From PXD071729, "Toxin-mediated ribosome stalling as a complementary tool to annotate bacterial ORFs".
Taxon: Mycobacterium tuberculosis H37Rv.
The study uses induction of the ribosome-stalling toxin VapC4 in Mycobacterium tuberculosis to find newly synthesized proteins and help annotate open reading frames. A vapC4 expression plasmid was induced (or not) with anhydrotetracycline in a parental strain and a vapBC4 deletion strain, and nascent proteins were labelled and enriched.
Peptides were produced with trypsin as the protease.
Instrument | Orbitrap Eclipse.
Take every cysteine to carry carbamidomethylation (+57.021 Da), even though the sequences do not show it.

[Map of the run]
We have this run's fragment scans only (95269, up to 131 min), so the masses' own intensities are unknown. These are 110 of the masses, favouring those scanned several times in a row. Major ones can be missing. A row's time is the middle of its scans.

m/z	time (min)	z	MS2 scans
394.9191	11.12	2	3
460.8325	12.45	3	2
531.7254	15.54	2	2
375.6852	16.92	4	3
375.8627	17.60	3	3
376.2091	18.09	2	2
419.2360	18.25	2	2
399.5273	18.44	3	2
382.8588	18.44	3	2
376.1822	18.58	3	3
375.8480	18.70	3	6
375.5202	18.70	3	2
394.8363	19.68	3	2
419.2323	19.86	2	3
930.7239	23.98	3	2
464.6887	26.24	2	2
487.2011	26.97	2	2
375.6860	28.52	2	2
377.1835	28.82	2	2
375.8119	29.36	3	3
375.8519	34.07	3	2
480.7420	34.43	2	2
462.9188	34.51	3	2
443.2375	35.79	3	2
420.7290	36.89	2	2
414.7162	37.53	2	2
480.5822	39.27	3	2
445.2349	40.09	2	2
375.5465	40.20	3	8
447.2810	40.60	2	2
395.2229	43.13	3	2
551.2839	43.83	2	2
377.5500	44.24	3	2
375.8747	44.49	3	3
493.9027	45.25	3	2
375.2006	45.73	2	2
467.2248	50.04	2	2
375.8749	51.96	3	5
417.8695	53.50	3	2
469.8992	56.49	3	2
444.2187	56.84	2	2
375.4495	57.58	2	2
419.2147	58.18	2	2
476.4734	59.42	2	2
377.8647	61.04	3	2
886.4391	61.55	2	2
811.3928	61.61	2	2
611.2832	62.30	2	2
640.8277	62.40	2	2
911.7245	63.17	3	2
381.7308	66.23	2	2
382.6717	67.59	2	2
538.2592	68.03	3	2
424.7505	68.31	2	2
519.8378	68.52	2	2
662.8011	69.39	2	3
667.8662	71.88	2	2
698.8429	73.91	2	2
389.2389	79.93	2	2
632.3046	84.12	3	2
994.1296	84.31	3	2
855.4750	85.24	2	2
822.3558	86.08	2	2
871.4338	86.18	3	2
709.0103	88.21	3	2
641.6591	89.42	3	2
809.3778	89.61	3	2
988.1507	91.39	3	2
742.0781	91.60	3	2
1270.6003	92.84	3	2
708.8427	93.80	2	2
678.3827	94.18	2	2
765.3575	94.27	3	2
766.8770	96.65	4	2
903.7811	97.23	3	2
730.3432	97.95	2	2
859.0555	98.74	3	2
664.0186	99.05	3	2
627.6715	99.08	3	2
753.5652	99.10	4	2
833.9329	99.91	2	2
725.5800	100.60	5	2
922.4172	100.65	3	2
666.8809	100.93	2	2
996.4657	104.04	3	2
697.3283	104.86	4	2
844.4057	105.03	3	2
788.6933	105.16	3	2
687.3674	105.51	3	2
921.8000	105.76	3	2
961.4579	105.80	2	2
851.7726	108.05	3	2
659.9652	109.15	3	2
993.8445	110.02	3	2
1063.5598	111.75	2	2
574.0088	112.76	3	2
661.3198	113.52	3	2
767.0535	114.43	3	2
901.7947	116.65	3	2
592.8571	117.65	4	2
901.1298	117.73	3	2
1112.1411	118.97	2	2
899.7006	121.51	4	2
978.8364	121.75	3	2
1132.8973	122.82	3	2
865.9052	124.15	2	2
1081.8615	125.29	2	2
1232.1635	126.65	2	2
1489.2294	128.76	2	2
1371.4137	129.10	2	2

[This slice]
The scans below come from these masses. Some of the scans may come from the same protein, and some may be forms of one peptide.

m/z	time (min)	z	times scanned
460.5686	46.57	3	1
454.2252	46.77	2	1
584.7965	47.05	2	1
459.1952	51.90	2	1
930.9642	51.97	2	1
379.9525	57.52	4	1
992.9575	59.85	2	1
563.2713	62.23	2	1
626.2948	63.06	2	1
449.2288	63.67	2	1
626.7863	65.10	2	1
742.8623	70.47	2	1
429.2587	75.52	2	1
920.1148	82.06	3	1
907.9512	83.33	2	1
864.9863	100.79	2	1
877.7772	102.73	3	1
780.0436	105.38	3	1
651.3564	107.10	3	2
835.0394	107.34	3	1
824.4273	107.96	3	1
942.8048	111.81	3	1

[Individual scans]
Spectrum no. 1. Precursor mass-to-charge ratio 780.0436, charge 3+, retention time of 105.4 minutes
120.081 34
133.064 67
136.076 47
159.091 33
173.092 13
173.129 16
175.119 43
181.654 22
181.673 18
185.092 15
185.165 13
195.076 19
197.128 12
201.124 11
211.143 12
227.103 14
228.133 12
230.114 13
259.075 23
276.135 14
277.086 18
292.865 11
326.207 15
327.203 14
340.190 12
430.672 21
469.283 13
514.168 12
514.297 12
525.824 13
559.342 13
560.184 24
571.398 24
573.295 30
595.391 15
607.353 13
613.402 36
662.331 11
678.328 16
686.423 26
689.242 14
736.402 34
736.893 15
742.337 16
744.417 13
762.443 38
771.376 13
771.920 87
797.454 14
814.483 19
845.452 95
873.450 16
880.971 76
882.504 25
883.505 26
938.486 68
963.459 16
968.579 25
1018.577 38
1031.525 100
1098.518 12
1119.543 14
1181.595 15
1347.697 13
Rank 1: EM(+15.99)WDAFAEEYLAPVRPLER 99%
Peak identities: y1 (175.119); y4 (514.297); y8²⁺ (469.283); y9²⁺ (525.824); y10²⁺ (607.353); y12²⁺ (736.402); y13²⁺ (771.920); y14²⁺ (845.452); y15²⁺ (880.971); y16²⁺ (938.486); y17²⁺ (1031.525); b2 (277.086); b2-H2O (259.075); b4-H2O (560.184); PV internal (197.128); PL internal (211.143); PLE internal (340.190); imm(F) (120.081); imm(Y) (136.076); imm(W) (159.091)

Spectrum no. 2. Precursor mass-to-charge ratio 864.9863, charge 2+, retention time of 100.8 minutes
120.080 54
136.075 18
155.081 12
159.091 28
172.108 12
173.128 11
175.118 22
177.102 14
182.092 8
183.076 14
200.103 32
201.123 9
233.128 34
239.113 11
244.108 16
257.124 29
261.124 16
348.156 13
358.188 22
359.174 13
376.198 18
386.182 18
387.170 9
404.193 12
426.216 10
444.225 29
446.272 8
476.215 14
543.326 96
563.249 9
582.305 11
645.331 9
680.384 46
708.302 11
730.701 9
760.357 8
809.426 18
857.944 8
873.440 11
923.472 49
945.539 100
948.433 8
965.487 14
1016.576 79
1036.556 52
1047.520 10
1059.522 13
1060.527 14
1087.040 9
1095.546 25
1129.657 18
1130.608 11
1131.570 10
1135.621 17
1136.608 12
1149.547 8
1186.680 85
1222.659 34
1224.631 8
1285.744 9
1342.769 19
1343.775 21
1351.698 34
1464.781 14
Rank 1: TVWGVGIAPSITTASLR 99%
Peak identities: y1 (175.118); y4 (446.272); y9 (945.539); y10 (1016.576); y11 (1129.657); y12 (1186.680); y13 (1285.744); y14 (1342.769); b2 (201.123); b4 (444.225); b4-H2O (426.216); b6-H2O (582.305); a2 (173.128); imm(W) (159.091); y14+i (1343.775)
Likely co-fragmented peptide: QAGFPYSQSYIESVLNEHPATVR, charge 3, m/z 865.10; its peaks: b2 (200.103); b3 (257.124); b4 (404.193); y5 (543.326); y6 (680.384); y7 (809.426); y8 (923.472); y9 (1036.556); y10 (1135.621); y11 (1222.659); y12 (1351.698); y13 (1464.781)

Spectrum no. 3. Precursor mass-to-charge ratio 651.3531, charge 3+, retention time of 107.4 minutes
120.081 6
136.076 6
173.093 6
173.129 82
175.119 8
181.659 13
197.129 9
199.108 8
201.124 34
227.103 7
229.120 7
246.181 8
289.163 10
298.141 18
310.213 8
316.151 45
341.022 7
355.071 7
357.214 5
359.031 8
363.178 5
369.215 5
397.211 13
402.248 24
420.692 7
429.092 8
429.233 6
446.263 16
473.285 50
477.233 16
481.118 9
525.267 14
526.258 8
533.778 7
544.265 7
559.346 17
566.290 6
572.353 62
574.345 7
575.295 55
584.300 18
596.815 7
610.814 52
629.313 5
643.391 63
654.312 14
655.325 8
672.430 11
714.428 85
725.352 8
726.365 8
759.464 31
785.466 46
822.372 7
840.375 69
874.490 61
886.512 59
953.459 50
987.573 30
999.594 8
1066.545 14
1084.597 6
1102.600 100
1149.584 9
Rank 1: PEAVQEADLLTAAAVALNR 99%
Peak identities: y1 (175.119); y2 (289.163); y3 (402.248); y4 (473.285); y5 (572.353); y6 (643.391); y7 (714.428); y8 (785.466); y9 (886.512); y10 (999.594); b2 (227.103); b3 (298.141); b4 (397.211); b5 (525.267); b6 (654.312); b7 (725.352); b8 (840.375); b9 (953.459); b10 (1066.545); b8-H2O (822.372); b11-H2O (1149.584); a2 (199.108); a4 (369.215); TA internal (173.093); DL internal (229.120); LTAA internal (357.214)
Likely co-fragmented peptide: SLDLDSIIAEVK, charge 2, m/z 651.86; its peaks: b2 (201.124); y2 (246.181); b3 (316.151); b4 (429.233); y4 (446.263); b5 (544.265); y5 (559.346); y6 (672.430); y7 (759.464); y8 (874.490); y9 (987.573); y10 (1102.600)

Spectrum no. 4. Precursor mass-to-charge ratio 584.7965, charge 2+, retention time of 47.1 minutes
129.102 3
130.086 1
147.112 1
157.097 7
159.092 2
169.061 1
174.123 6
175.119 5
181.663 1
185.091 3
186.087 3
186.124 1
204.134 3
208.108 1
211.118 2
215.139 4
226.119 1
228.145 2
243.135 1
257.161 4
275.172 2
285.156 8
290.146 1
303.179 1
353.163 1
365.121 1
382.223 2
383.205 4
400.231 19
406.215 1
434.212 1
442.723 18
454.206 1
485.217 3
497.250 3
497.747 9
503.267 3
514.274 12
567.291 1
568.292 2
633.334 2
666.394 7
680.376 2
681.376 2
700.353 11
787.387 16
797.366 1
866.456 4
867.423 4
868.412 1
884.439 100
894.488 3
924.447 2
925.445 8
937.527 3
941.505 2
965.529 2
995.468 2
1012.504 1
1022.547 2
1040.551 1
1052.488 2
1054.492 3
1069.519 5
Rank 1: VGQPSWNPQR 99%
Peak identities: y1 (175.119); y2 (303.179); y3 (400.231); y4 (514.274); y5 (700.353); y6 (787.387); y7 (884.439); y7²⁺ (442.723); y8 (1012.504); y9 (1069.519); b2 (157.097); b3 (285.156); y3-H2O (382.223); y3-NH3 (383.205); y4-NH3 (497.250); y7-NH3²⁺ (434.212); y8-NH3 (995.468); y8-H2O²⁺ (497.747); y9-NH3 (1052.488); a2 (129.102); a3 (257.161); PS internal (185.091); GQ internal (186.087); QP internal (226.119); PSWN internal (485.217); imm(W) (159.092)
Likely co-fragmented peptide: ARPVLEPMAGK, charge 2, m/z 584.83; its peaks: y1 (147.112); y2 (204.134); b2 (228.145); y3 (275.172); y4 (406.215); y5 (503.267); b6 (666.394); b8 (894.488); b9 (965.529); b10 (1022.547)

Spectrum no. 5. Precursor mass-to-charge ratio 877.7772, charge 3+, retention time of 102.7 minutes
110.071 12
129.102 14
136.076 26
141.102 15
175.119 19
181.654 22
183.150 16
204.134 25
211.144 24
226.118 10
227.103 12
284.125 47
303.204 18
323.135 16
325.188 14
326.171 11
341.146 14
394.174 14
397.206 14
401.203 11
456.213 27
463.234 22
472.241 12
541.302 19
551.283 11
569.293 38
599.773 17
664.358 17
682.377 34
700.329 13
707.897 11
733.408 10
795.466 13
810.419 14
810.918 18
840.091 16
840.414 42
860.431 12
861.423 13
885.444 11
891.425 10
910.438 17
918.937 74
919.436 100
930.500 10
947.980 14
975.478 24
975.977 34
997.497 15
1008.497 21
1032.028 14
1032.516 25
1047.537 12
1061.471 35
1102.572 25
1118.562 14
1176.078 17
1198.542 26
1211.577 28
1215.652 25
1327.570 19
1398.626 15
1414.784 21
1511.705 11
Rank 1: IPADTALLPEVLAEHGYNTYCVGK 99%
Peak identities: y2 (204.134); y3 (303.204); y4 (463.234); y9 (1061.471); y10 (1198.542); y10²⁺ (599.773); y11 (1327.570); y12 (1398.626); y13 (1511.705); y16²⁺ (918.937); y17²⁺ (975.478); y18²⁺ (1032.028); b2 (211.144); b4 (397.206); b6 (569.293); b7 (682.377); b8 (795.466); y1-H2O (129.102); y16-NH3²⁺ (910.438); b6-H2O (551.283); b7-H2O (664.358); a2 (183.150); a6 (541.302); PAD internal (284.125); PEV internal (326.171); DTAL internal (401.203); PADTA internal (456.213); imm(H) (110.071); imm(Y) (136.076); y16²⁺+i (919.436); y17²⁺+i (975.977)

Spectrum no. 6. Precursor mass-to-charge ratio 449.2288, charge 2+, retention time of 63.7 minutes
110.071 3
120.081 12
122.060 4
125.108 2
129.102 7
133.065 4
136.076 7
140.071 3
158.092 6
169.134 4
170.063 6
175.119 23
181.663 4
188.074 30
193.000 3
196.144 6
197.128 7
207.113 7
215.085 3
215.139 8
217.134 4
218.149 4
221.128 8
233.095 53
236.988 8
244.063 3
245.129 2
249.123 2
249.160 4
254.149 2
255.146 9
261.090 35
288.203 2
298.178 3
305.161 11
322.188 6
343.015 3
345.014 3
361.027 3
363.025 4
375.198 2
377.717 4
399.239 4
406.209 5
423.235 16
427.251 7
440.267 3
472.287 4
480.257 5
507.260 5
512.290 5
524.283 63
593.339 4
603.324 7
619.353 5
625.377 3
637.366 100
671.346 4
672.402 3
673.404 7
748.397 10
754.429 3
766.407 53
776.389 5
Rank 1: MEITTFR 99%
Peak identities: y1 (175.119); y2 (322.188); y3 (423.235); y4 (524.283); y5 (637.366); y6 (766.407); b2 (261.090); y1-NH3 (158.092); y2-NH3 (305.161); y3-NH3 (406.209); y4-NH3 (507.260); y5-H2O (619.353); y6-H2O (748.397); y6-NH3²⁺ (375.198); a2 (233.095); IT-H2O internal (197.128); IT internal (215.139); TF-CO internal (221.128); TF internal (249.123); imm(F) (120.081)

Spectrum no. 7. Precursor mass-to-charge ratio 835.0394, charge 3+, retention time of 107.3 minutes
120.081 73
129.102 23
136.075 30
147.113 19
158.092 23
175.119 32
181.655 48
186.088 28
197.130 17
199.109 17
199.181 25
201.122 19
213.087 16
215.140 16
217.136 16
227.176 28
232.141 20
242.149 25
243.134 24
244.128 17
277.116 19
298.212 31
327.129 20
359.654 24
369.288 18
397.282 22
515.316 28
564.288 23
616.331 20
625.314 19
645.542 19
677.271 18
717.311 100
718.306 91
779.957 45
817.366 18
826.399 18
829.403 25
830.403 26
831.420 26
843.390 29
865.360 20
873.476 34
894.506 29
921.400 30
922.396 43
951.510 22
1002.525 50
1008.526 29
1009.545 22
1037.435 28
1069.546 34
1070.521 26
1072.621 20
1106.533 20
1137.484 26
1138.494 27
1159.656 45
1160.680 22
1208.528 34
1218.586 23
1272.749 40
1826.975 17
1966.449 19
Rank 1: NATTVGMATIEEFTDGFPNCNGR selected as M+1 80% or NATTVGMATIEEFTDGFPNCN(+0.98)GR 5%
Peak identities, assuming the first: y1 (175.119); y2 (232.141); y6 (717.311); y8 (921.400); y10 (1137.484); b2 (186.088); b12 (1218.586); b9-H2O (829.403); a2 (158.092); imm(F) (120.081); b9-H2O+i (830.403); y8+i (922.396); y10+i (1138.494)

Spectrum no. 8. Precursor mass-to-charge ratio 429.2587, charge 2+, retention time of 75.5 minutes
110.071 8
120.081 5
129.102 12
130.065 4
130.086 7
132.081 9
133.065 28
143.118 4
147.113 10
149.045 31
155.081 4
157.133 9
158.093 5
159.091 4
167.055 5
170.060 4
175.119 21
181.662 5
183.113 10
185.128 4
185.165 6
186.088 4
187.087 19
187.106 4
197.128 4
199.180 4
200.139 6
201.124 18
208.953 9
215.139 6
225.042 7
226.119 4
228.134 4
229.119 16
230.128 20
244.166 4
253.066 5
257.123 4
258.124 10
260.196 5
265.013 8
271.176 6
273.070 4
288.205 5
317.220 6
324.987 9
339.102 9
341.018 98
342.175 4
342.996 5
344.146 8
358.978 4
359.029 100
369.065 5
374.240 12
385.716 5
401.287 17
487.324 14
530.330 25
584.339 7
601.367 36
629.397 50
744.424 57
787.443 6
Rank 1: no reliable match
Several fragments fit a peptide of similar m/z: AWNLGGLK, charge 2, m/z 429.75; its peaks: y1 (147.113); b2 (258.124); y2 (260.196); y3 (317.220); y4 (374.240); y5 (487.324); y6 (601.367); y7 (787.443)

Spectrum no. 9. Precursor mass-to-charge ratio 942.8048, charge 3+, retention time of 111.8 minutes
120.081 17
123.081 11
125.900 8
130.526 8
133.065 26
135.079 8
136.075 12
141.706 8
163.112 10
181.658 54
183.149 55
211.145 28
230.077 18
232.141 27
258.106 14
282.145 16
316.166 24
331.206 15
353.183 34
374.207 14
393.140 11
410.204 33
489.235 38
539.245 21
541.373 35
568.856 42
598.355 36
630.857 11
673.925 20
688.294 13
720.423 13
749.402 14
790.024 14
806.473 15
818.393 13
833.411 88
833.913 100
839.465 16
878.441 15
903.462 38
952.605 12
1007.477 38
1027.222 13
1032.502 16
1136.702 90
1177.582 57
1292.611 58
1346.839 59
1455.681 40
Rank 1: DNYVNVSDITPTVYDLLGM(+15.99)TPPGTVK selected as M+1 60%
Peak identities: y6 (598.355); y9 (903.462); b2 (230.077); b3 (393.140); y9-CH4SO (839.465); b6-NH3 (688.294); imm(Y) (136.075)

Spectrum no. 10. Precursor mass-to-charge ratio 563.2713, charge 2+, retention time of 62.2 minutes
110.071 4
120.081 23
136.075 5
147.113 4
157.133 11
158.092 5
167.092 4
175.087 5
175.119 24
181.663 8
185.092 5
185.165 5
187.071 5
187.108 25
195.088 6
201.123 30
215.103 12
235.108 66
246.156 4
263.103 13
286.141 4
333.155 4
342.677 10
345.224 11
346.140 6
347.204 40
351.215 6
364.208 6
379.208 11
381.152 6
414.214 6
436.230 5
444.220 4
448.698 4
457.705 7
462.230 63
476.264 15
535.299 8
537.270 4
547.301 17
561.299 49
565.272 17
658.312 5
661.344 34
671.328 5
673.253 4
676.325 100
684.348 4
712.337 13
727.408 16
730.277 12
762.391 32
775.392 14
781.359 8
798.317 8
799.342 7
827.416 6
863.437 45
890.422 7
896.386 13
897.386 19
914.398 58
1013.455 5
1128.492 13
Rank 1: DFTTNAMAVR 99%
Peak identities: y1 (175.119); y3 (345.224); y4 (476.264); y5 (547.301); y6 (661.344); y7 (762.391); y8 (863.437); b2 (263.103); y1-NH3 (158.092); b3-H2O (346.140); a2 (235.108); imm(F) (120.081)
Likely co-fragmented peptide: ALGHGEFSDVDVDTAR, charge 3, m/z 563.60; its peaks: y2 (246.156); y3 (347.204); b4 (379.208); b5 (436.230); y4 (462.230); y5 (561.299); b6 (565.272); y6 (676.325); b7 (712.337); y7 (775.392); y8 (890.422); b9 (914.398); b11 (1128.492)

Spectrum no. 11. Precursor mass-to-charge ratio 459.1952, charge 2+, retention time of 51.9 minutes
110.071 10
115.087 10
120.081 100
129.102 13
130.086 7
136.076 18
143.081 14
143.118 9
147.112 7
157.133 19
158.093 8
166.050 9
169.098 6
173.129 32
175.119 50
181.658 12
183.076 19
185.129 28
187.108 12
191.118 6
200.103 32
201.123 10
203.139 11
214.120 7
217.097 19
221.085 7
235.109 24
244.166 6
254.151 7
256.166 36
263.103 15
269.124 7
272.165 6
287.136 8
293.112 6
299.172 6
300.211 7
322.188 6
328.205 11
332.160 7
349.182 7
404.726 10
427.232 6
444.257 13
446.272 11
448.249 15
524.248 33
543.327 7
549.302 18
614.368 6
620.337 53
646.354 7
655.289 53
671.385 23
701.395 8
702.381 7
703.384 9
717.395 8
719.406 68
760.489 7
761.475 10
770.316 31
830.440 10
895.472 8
Rank 1: FDMGYER 99%
Peak identities: y1 (175.119); y4 (524.248); y5 (655.289); y6 (770.316); b2 (263.103); y1-NH3 (158.093); y2-NH3 (287.136); a2 (235.109); imm(F) (120.081); imm(Y) (136.076)
Likely co-fragmented peptide: AGILQSHGAVPTAR, charge 3, m/z 459.92; its peaks: y4 (444.257); y5 (543.327); y6 (614.368); y7 (671.385); y9 (895.472)

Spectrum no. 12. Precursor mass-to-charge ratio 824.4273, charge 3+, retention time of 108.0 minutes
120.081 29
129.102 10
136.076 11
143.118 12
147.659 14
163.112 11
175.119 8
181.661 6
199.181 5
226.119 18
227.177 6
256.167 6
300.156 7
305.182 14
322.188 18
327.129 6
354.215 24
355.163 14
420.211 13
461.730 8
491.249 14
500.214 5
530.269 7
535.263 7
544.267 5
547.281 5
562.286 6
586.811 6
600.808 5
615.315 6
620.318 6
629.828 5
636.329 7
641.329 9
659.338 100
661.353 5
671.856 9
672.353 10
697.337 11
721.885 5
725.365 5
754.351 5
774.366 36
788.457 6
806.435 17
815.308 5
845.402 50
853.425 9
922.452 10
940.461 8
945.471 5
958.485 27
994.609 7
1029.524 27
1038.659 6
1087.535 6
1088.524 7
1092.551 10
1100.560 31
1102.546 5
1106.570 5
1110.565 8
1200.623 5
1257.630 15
Rank 1: GIPQKPMDGVSFIAALADPAADTGK selected as M+1 99%
Peak identities: y3 (305.182); y4 (420.211); y5 (491.249); y6 (562.286); y7 (659.338); y8 (774.366); y9 (845.402); y10 (958.485); y11 (1029.524); y12 (1100.560); b11 (1110.565); b12 (1257.630); y1-H2O (129.102); y7-H2O (641.329); y14-H2O²⁺ (671.856); y14-NH3²⁺ (672.353); b11-H2O (1092.551); b12-H2O²⁺ (620.318); a2 (143.118); PQ internal (226.119); IAA internal (256.167); LAD internal (300.156); PQK internal (354.215); ADPA internal (355.163); PQKPMD internal (697.337); imm(F) (120.081)

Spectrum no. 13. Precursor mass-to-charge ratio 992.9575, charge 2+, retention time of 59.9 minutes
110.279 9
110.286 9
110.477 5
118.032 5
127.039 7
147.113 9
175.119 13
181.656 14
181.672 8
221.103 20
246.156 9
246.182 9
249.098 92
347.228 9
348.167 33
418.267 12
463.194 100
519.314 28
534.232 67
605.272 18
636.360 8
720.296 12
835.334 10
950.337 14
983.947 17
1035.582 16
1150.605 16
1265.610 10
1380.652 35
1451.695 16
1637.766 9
Rank 1: (-17.03)-QHVDAADDDGGTTSITATVK 99%
Peak identities: y1 (147.113); y2 (246.182); y3 (347.228); y4 (418.267); y5 (519.314); y11 (1035.582); y12 (1150.605); y13 (1265.610); y14 (1380.652); y15 (1451.695); y17 (1637.766); b2 (249.098); b3 (348.167); b4 (463.194); b5 (534.232); b6 (605.272); b7 (720.296); b8 (835.334); b9 (950.337); a2 (221.103); p-H2O²⁺ (983.947)

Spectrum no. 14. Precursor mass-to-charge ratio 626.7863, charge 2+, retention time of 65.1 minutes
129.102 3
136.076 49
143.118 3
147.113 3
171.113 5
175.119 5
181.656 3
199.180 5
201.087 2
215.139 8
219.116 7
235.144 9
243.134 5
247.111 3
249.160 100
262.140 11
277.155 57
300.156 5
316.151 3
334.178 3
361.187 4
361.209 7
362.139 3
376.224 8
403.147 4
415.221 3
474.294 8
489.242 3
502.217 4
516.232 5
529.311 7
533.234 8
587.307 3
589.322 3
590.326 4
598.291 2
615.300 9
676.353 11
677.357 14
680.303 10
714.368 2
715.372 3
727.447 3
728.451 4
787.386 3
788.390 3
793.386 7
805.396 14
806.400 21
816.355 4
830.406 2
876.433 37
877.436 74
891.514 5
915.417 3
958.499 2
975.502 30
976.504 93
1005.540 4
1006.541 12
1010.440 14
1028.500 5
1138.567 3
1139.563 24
Rank 1: IEGCLFGN(+0.98)GER 80%
Peak identities: y1 (175.119); y3 (361.187); y5 (533.234); y6 (680.303); y7 (793.386); y9 (1010.440); b2 (243.134); b3 (300.156); a2 (215.139)

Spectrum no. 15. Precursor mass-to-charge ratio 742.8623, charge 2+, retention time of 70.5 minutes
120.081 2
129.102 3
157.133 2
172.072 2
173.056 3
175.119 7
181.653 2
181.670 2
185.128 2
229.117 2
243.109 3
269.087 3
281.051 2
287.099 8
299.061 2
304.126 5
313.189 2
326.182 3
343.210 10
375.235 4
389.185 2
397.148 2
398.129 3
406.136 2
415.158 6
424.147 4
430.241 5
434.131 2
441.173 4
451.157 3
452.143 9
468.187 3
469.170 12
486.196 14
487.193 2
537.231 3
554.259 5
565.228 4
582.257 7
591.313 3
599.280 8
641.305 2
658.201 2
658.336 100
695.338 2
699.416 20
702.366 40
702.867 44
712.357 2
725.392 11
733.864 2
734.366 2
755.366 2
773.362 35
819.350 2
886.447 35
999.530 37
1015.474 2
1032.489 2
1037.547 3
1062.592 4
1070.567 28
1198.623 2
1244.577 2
Rank 1: DGNQALIDPMSPAR 99%
Peak identities: y1 (175.119); y3 (343.210); y4 (430.241); y6 (658.336); y7 (773.362); y8 (886.447); y9 (999.530); y10 (1070.567); y11 (1198.623); b2 (173.056); b3 (287.099); b4 (415.158); b5 (486.196); b6 (599.280); b7 (712.357); y3-NH3 (326.182); y6-NH3 (641.305); b3-H2O (269.087); b4-H2O (397.148); b4-NH3 (398.129); b5-H2O (468.187); b5-NH3 (469.170); b6-NH3 (582.257); b7-NH3 (695.338); p-H2O²⁺ (733.864); AL-CO internal (157.133); GN internal (172.072); AL internal (185.128); ID internal (229.117); NQ internal (243.109); QAL internal (313.189); p-H2O²⁺+i (734.366)

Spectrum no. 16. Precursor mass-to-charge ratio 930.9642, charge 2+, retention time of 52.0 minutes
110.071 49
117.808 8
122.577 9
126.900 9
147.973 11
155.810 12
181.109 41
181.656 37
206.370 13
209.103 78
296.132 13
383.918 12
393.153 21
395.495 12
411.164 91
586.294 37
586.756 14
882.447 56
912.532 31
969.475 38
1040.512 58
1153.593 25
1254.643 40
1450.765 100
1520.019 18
Rank 1: HASDPVTIASPAQPGEAGR 99%
Peak identities: y6 (586.294); y9 (882.447); y10 (969.475); y11 (1040.512); y12 (1153.593); y13 (1254.643); y15 (1450.765); b2 (209.103); b3 (296.132); b4 (411.164); b4-H2O (393.153); a2 (181.109); imm(H) (110.071)

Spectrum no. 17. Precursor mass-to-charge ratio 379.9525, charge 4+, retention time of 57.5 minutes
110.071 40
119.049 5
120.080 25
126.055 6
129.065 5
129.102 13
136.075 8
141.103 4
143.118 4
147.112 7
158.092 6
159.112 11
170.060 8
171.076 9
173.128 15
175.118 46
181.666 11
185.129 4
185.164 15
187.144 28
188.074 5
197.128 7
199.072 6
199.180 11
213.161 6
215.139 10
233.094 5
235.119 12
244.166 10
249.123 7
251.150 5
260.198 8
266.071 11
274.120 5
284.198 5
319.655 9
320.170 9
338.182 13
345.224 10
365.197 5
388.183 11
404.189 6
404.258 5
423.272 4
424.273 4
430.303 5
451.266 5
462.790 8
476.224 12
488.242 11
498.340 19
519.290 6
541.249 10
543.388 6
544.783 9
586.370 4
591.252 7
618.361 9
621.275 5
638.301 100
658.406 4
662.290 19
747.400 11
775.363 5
Rank 1: ESVILSLHPHNDR 99%
Peak identities: y1 (175.118); y3 (404.189); y4 (541.249); y5 (638.301); y5²⁺ (319.655); y6 (775.363); y6²⁺ (388.183); y8²⁺ (488.242); y9²⁺ (544.783); y1-NH3 (158.092); y5-NH3 (621.275); b2-H2O (199.072); SLH-H2O internal (320.170); SLH internal (338.182); LSLH internal (451.266); imm(H) (110.071)

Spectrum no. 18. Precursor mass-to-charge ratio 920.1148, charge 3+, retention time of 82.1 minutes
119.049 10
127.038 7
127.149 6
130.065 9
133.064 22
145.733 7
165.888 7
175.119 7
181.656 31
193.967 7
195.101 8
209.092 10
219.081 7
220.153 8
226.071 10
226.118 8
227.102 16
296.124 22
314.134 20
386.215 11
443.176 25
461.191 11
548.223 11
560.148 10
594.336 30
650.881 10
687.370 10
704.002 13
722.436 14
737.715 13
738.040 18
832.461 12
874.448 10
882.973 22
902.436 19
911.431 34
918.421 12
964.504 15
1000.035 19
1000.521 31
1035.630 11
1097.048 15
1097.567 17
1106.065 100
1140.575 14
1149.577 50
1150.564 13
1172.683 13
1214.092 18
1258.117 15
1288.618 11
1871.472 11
Rank 1: (+42.01)-TTSESPDAYTESFGAHTIVKPAGPPR 99%
Peak identities: y1 (175.119); y6 (594.336); y7 (722.436); y10 (1035.630); y11 (1172.683); y13²⁺ (650.881); y16²⁺ (832.461); y17²⁺ (882.973); y18²⁺ (964.504); y19²⁺ (1000.035); y21²⁺ (1106.065); y22²⁺ (1149.577); y23²⁺ (1214.092); b4 (461.191); b5 (548.223); y17-NH3²⁺ (874.448); y21-H2O²⁺ (1097.048); y21-NH3²⁺ (1097.567); y22-H2O²⁺ (1140.575); b2-H2O (227.102); b3-H2O (314.134); b4-H2O (443.176); PAG internal (226.118)

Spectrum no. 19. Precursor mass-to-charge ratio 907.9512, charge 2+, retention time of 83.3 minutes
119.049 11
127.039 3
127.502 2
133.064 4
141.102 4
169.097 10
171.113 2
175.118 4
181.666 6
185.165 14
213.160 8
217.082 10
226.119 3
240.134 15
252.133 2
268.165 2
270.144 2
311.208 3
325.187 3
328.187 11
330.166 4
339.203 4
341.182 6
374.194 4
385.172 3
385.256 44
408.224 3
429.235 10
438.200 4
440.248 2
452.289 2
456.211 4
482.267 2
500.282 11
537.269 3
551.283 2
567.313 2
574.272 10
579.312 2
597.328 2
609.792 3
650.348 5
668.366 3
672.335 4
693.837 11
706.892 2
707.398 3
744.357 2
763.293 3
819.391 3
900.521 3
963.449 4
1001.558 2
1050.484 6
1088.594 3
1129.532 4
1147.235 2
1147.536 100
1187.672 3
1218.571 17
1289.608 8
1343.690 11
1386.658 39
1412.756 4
Rank 1: VLDTPAAPSGSFGDDPLR 99%
Peak identities: y1 (175.118); y3 (385.256); y4 (500.282); y6 (672.335); y7 (819.391); y9 (963.449); y10 (1050.484); y11 (1147.536); y11²⁺ (574.272); y12 (1218.571); y12²⁺ (609.792); y13 (1289.608); y14 (1386.658); y14²⁺ (693.837); y15²⁺ (744.357); b2 (213.160); b3 (328.187); b4 (429.235); b6 (597.328); b7 (668.366); y4-H2O (482.267); y11-H2O (1129.532); b6-H2O (579.312); b7-H2O (650.348); a2 (185.165); PA-CO internal (141.102); PA internal (169.097); DT internal (217.082); PAA internal (240.134); TPA-H2O internal (252.133); TPA internal (270.144); LDT internal (330.166); TPAA internal (341.182); DTPA internal (385.172)

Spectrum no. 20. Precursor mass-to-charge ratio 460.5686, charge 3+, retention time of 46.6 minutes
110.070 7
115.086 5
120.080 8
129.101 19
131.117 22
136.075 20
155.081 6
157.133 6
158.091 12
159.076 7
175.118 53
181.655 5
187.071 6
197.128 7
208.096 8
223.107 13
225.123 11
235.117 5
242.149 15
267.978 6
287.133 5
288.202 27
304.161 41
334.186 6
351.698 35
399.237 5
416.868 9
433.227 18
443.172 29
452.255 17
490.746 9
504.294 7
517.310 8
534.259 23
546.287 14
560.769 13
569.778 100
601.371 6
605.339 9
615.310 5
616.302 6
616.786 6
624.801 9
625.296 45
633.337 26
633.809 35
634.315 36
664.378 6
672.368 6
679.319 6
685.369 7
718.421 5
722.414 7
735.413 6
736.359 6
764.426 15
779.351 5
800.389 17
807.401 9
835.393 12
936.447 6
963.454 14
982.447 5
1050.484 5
Rank 1: LQASYDRLEER 99%
Peak identities: y1 (175.118); y2 (304.161); y4 (546.287); y5²⁺ (351.698); y7²⁺ (490.746); y8²⁺ (534.259); y9²⁺ (569.778); y10²⁺ (633.809); b2 (242.149); y1-NH3 (158.091); y2-NH3 (287.133); y5-NH3 (685.369); y6-NH3 (800.389); y7-NH3 (963.454); y8-NH3 (1050.484); y9-H2O²⁺ (560.769); y10-H2O²⁺ (624.801); y10-NH3²⁺ (625.296); b2-NH3 (225.123); AS internal (159.076); RLE internal (399.237); imm(Y) (136.075); y10²⁺+i (634.315)

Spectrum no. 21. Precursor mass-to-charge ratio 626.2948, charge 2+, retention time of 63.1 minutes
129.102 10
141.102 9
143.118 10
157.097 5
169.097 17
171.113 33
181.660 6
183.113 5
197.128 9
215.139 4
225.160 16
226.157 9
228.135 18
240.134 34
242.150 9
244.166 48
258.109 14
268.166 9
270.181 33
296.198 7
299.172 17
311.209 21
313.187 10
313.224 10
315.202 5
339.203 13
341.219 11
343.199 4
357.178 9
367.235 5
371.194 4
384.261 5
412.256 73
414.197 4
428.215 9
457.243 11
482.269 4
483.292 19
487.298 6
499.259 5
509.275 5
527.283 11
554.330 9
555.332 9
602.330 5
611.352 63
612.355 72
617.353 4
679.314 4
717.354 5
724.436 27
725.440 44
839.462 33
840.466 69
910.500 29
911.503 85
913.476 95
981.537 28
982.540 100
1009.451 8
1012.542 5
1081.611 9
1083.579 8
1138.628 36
Rank 1: IEGCLFGNGER 60%
Peak identities: y6 (679.314); y9 (1009.451); a2 (215.139)
Likely co-fragmented peptide: APAVPVDDLAQR, charge 2, m/z 626.34; its peaks: b2 (169.097); b3 (240.134); b4 (339.203); y4 (487.298); y5 (602.330); y6 (717.354); y8 (913.476); y9 (1012.542); y10 (1083.579)

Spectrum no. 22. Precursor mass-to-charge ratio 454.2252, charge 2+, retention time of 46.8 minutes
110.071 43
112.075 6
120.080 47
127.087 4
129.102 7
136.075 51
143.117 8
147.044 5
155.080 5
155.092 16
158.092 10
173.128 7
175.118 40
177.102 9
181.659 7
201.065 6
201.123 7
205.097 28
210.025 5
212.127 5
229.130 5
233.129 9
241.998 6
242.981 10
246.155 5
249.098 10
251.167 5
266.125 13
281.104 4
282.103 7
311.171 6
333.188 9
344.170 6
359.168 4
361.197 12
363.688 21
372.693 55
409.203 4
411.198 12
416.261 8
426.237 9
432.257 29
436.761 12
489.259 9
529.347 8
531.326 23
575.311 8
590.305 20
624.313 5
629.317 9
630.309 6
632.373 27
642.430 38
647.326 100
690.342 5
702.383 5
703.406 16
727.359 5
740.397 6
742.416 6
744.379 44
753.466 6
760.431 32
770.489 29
Rank 1: YPGTQWR 99%
Peak identities: y1 (175.118); y2 (361.197); y3 (489.259); y4 (590.305); y5 (647.326); y6 (744.379); y6²⁺ (372.693); y1-NH3 (158.092); y2-NH3 (344.170); y5-H2O (629.317); y6-NH3 (727.359); y6-H2O²⁺ (363.688); a2 (233.129); PG-CO internal (127.087); PG internal (155.080); imm(Y) (136.075)
Likely co-fragmented peptide: FGATVVSAR, charge 2, m/z 454.25; its peaks: b2 (205.097); y2 (246.155); y3 (333.188); y4 (432.257); y5 (531.326); y6 (632.373); y7 (703.406); y8 (760.431)

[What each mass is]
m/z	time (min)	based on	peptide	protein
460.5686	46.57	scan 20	LQASYDRLEER	pcnA
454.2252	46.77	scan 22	YPGTQWR	leuA
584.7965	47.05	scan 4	VGQPSWNPQR	leuA
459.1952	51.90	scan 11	FDMGYER	atsA
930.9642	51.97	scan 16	HASDPVTIASPAQPGEAGR	leuA
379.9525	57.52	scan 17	ESVILSLHPHNDR	leuA
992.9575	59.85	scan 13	(-17.03)-QHVDAADDDGGTTSITATVK	leuA
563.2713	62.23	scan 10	DFTTNAMAVR	pcnA
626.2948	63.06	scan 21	IEGCLFGNGER (uncertain)	leuA, if the peptide is right
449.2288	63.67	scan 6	MEITTFR	pcnA
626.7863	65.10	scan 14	IEGCLFGN(+0.98)GER (uncertain)	leuA, if the peptide is right
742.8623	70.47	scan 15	DGNQALIDPMSPAR	leuA
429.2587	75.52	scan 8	unlabelled	-
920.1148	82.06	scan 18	(+42.01)-TTSESPDAYTESFGAHTIVKPAGPPR	leuA
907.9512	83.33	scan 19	VLDTPAAPSGSFGDDPLR	pcnA
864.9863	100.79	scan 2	TVWGVGIAPSITTASLR	leuA
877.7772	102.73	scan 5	IPADTALLPEVLAEHGYNTYCVGK	atsA
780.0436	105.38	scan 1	EM(+15.99)WDAFAEEYLAPVRPLER	leuA
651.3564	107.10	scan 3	PEAVQEADLLTAAAVALNR	pcnA
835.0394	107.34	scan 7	NATTVGMATIEEFTDGFPNCNGR selected as M+1 (uncertain)	atsA
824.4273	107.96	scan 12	GIPQKPMDGVSFIAALADPAADTGK selected as M+1	atsA
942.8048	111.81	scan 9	DNYVNVSDITPTVYDLLGM(+15.99)TPPGTVK selected as M+1 (uncertain)	atsA, if the peptide is right

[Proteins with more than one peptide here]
- Scans 1, 2, 4, 13, 15, 16, 17, 18 and 22: 9 peptides of 2-isopropylmalate synthase (leuA, P9WQB3). These scans cover residues 2-37, 81-94, 206-212, 278-290, 479-497, 500-519, 589-607 and 617-633 of its 644 residues. Scans 14 and 21 may belong here too.
- Scans 3, 6, 10, 19 and 20: 5 peptides of Probable poly(A) polymerase PcnA (Polynucleotide adenylyltransferase) (NTP polymerase) (RNA adenylating enzyme) (Poly(A) polymerase) (pcnA, L7N672). These scans cover residues 2-20, 99-105, 132-141, 164-181 and 400-410 of its 480 residues.
- Scans 5, 7, 11 and 12: 4 peptides of Possible arylsulfatase AtsA (Aryl-sulfate sulphohydrolase) (Arylsulphatase) (atsA, P95059). These scans cover residues 95-141, 253-259 and 474-498 of its 787 residues. Scan 9 may belong here too.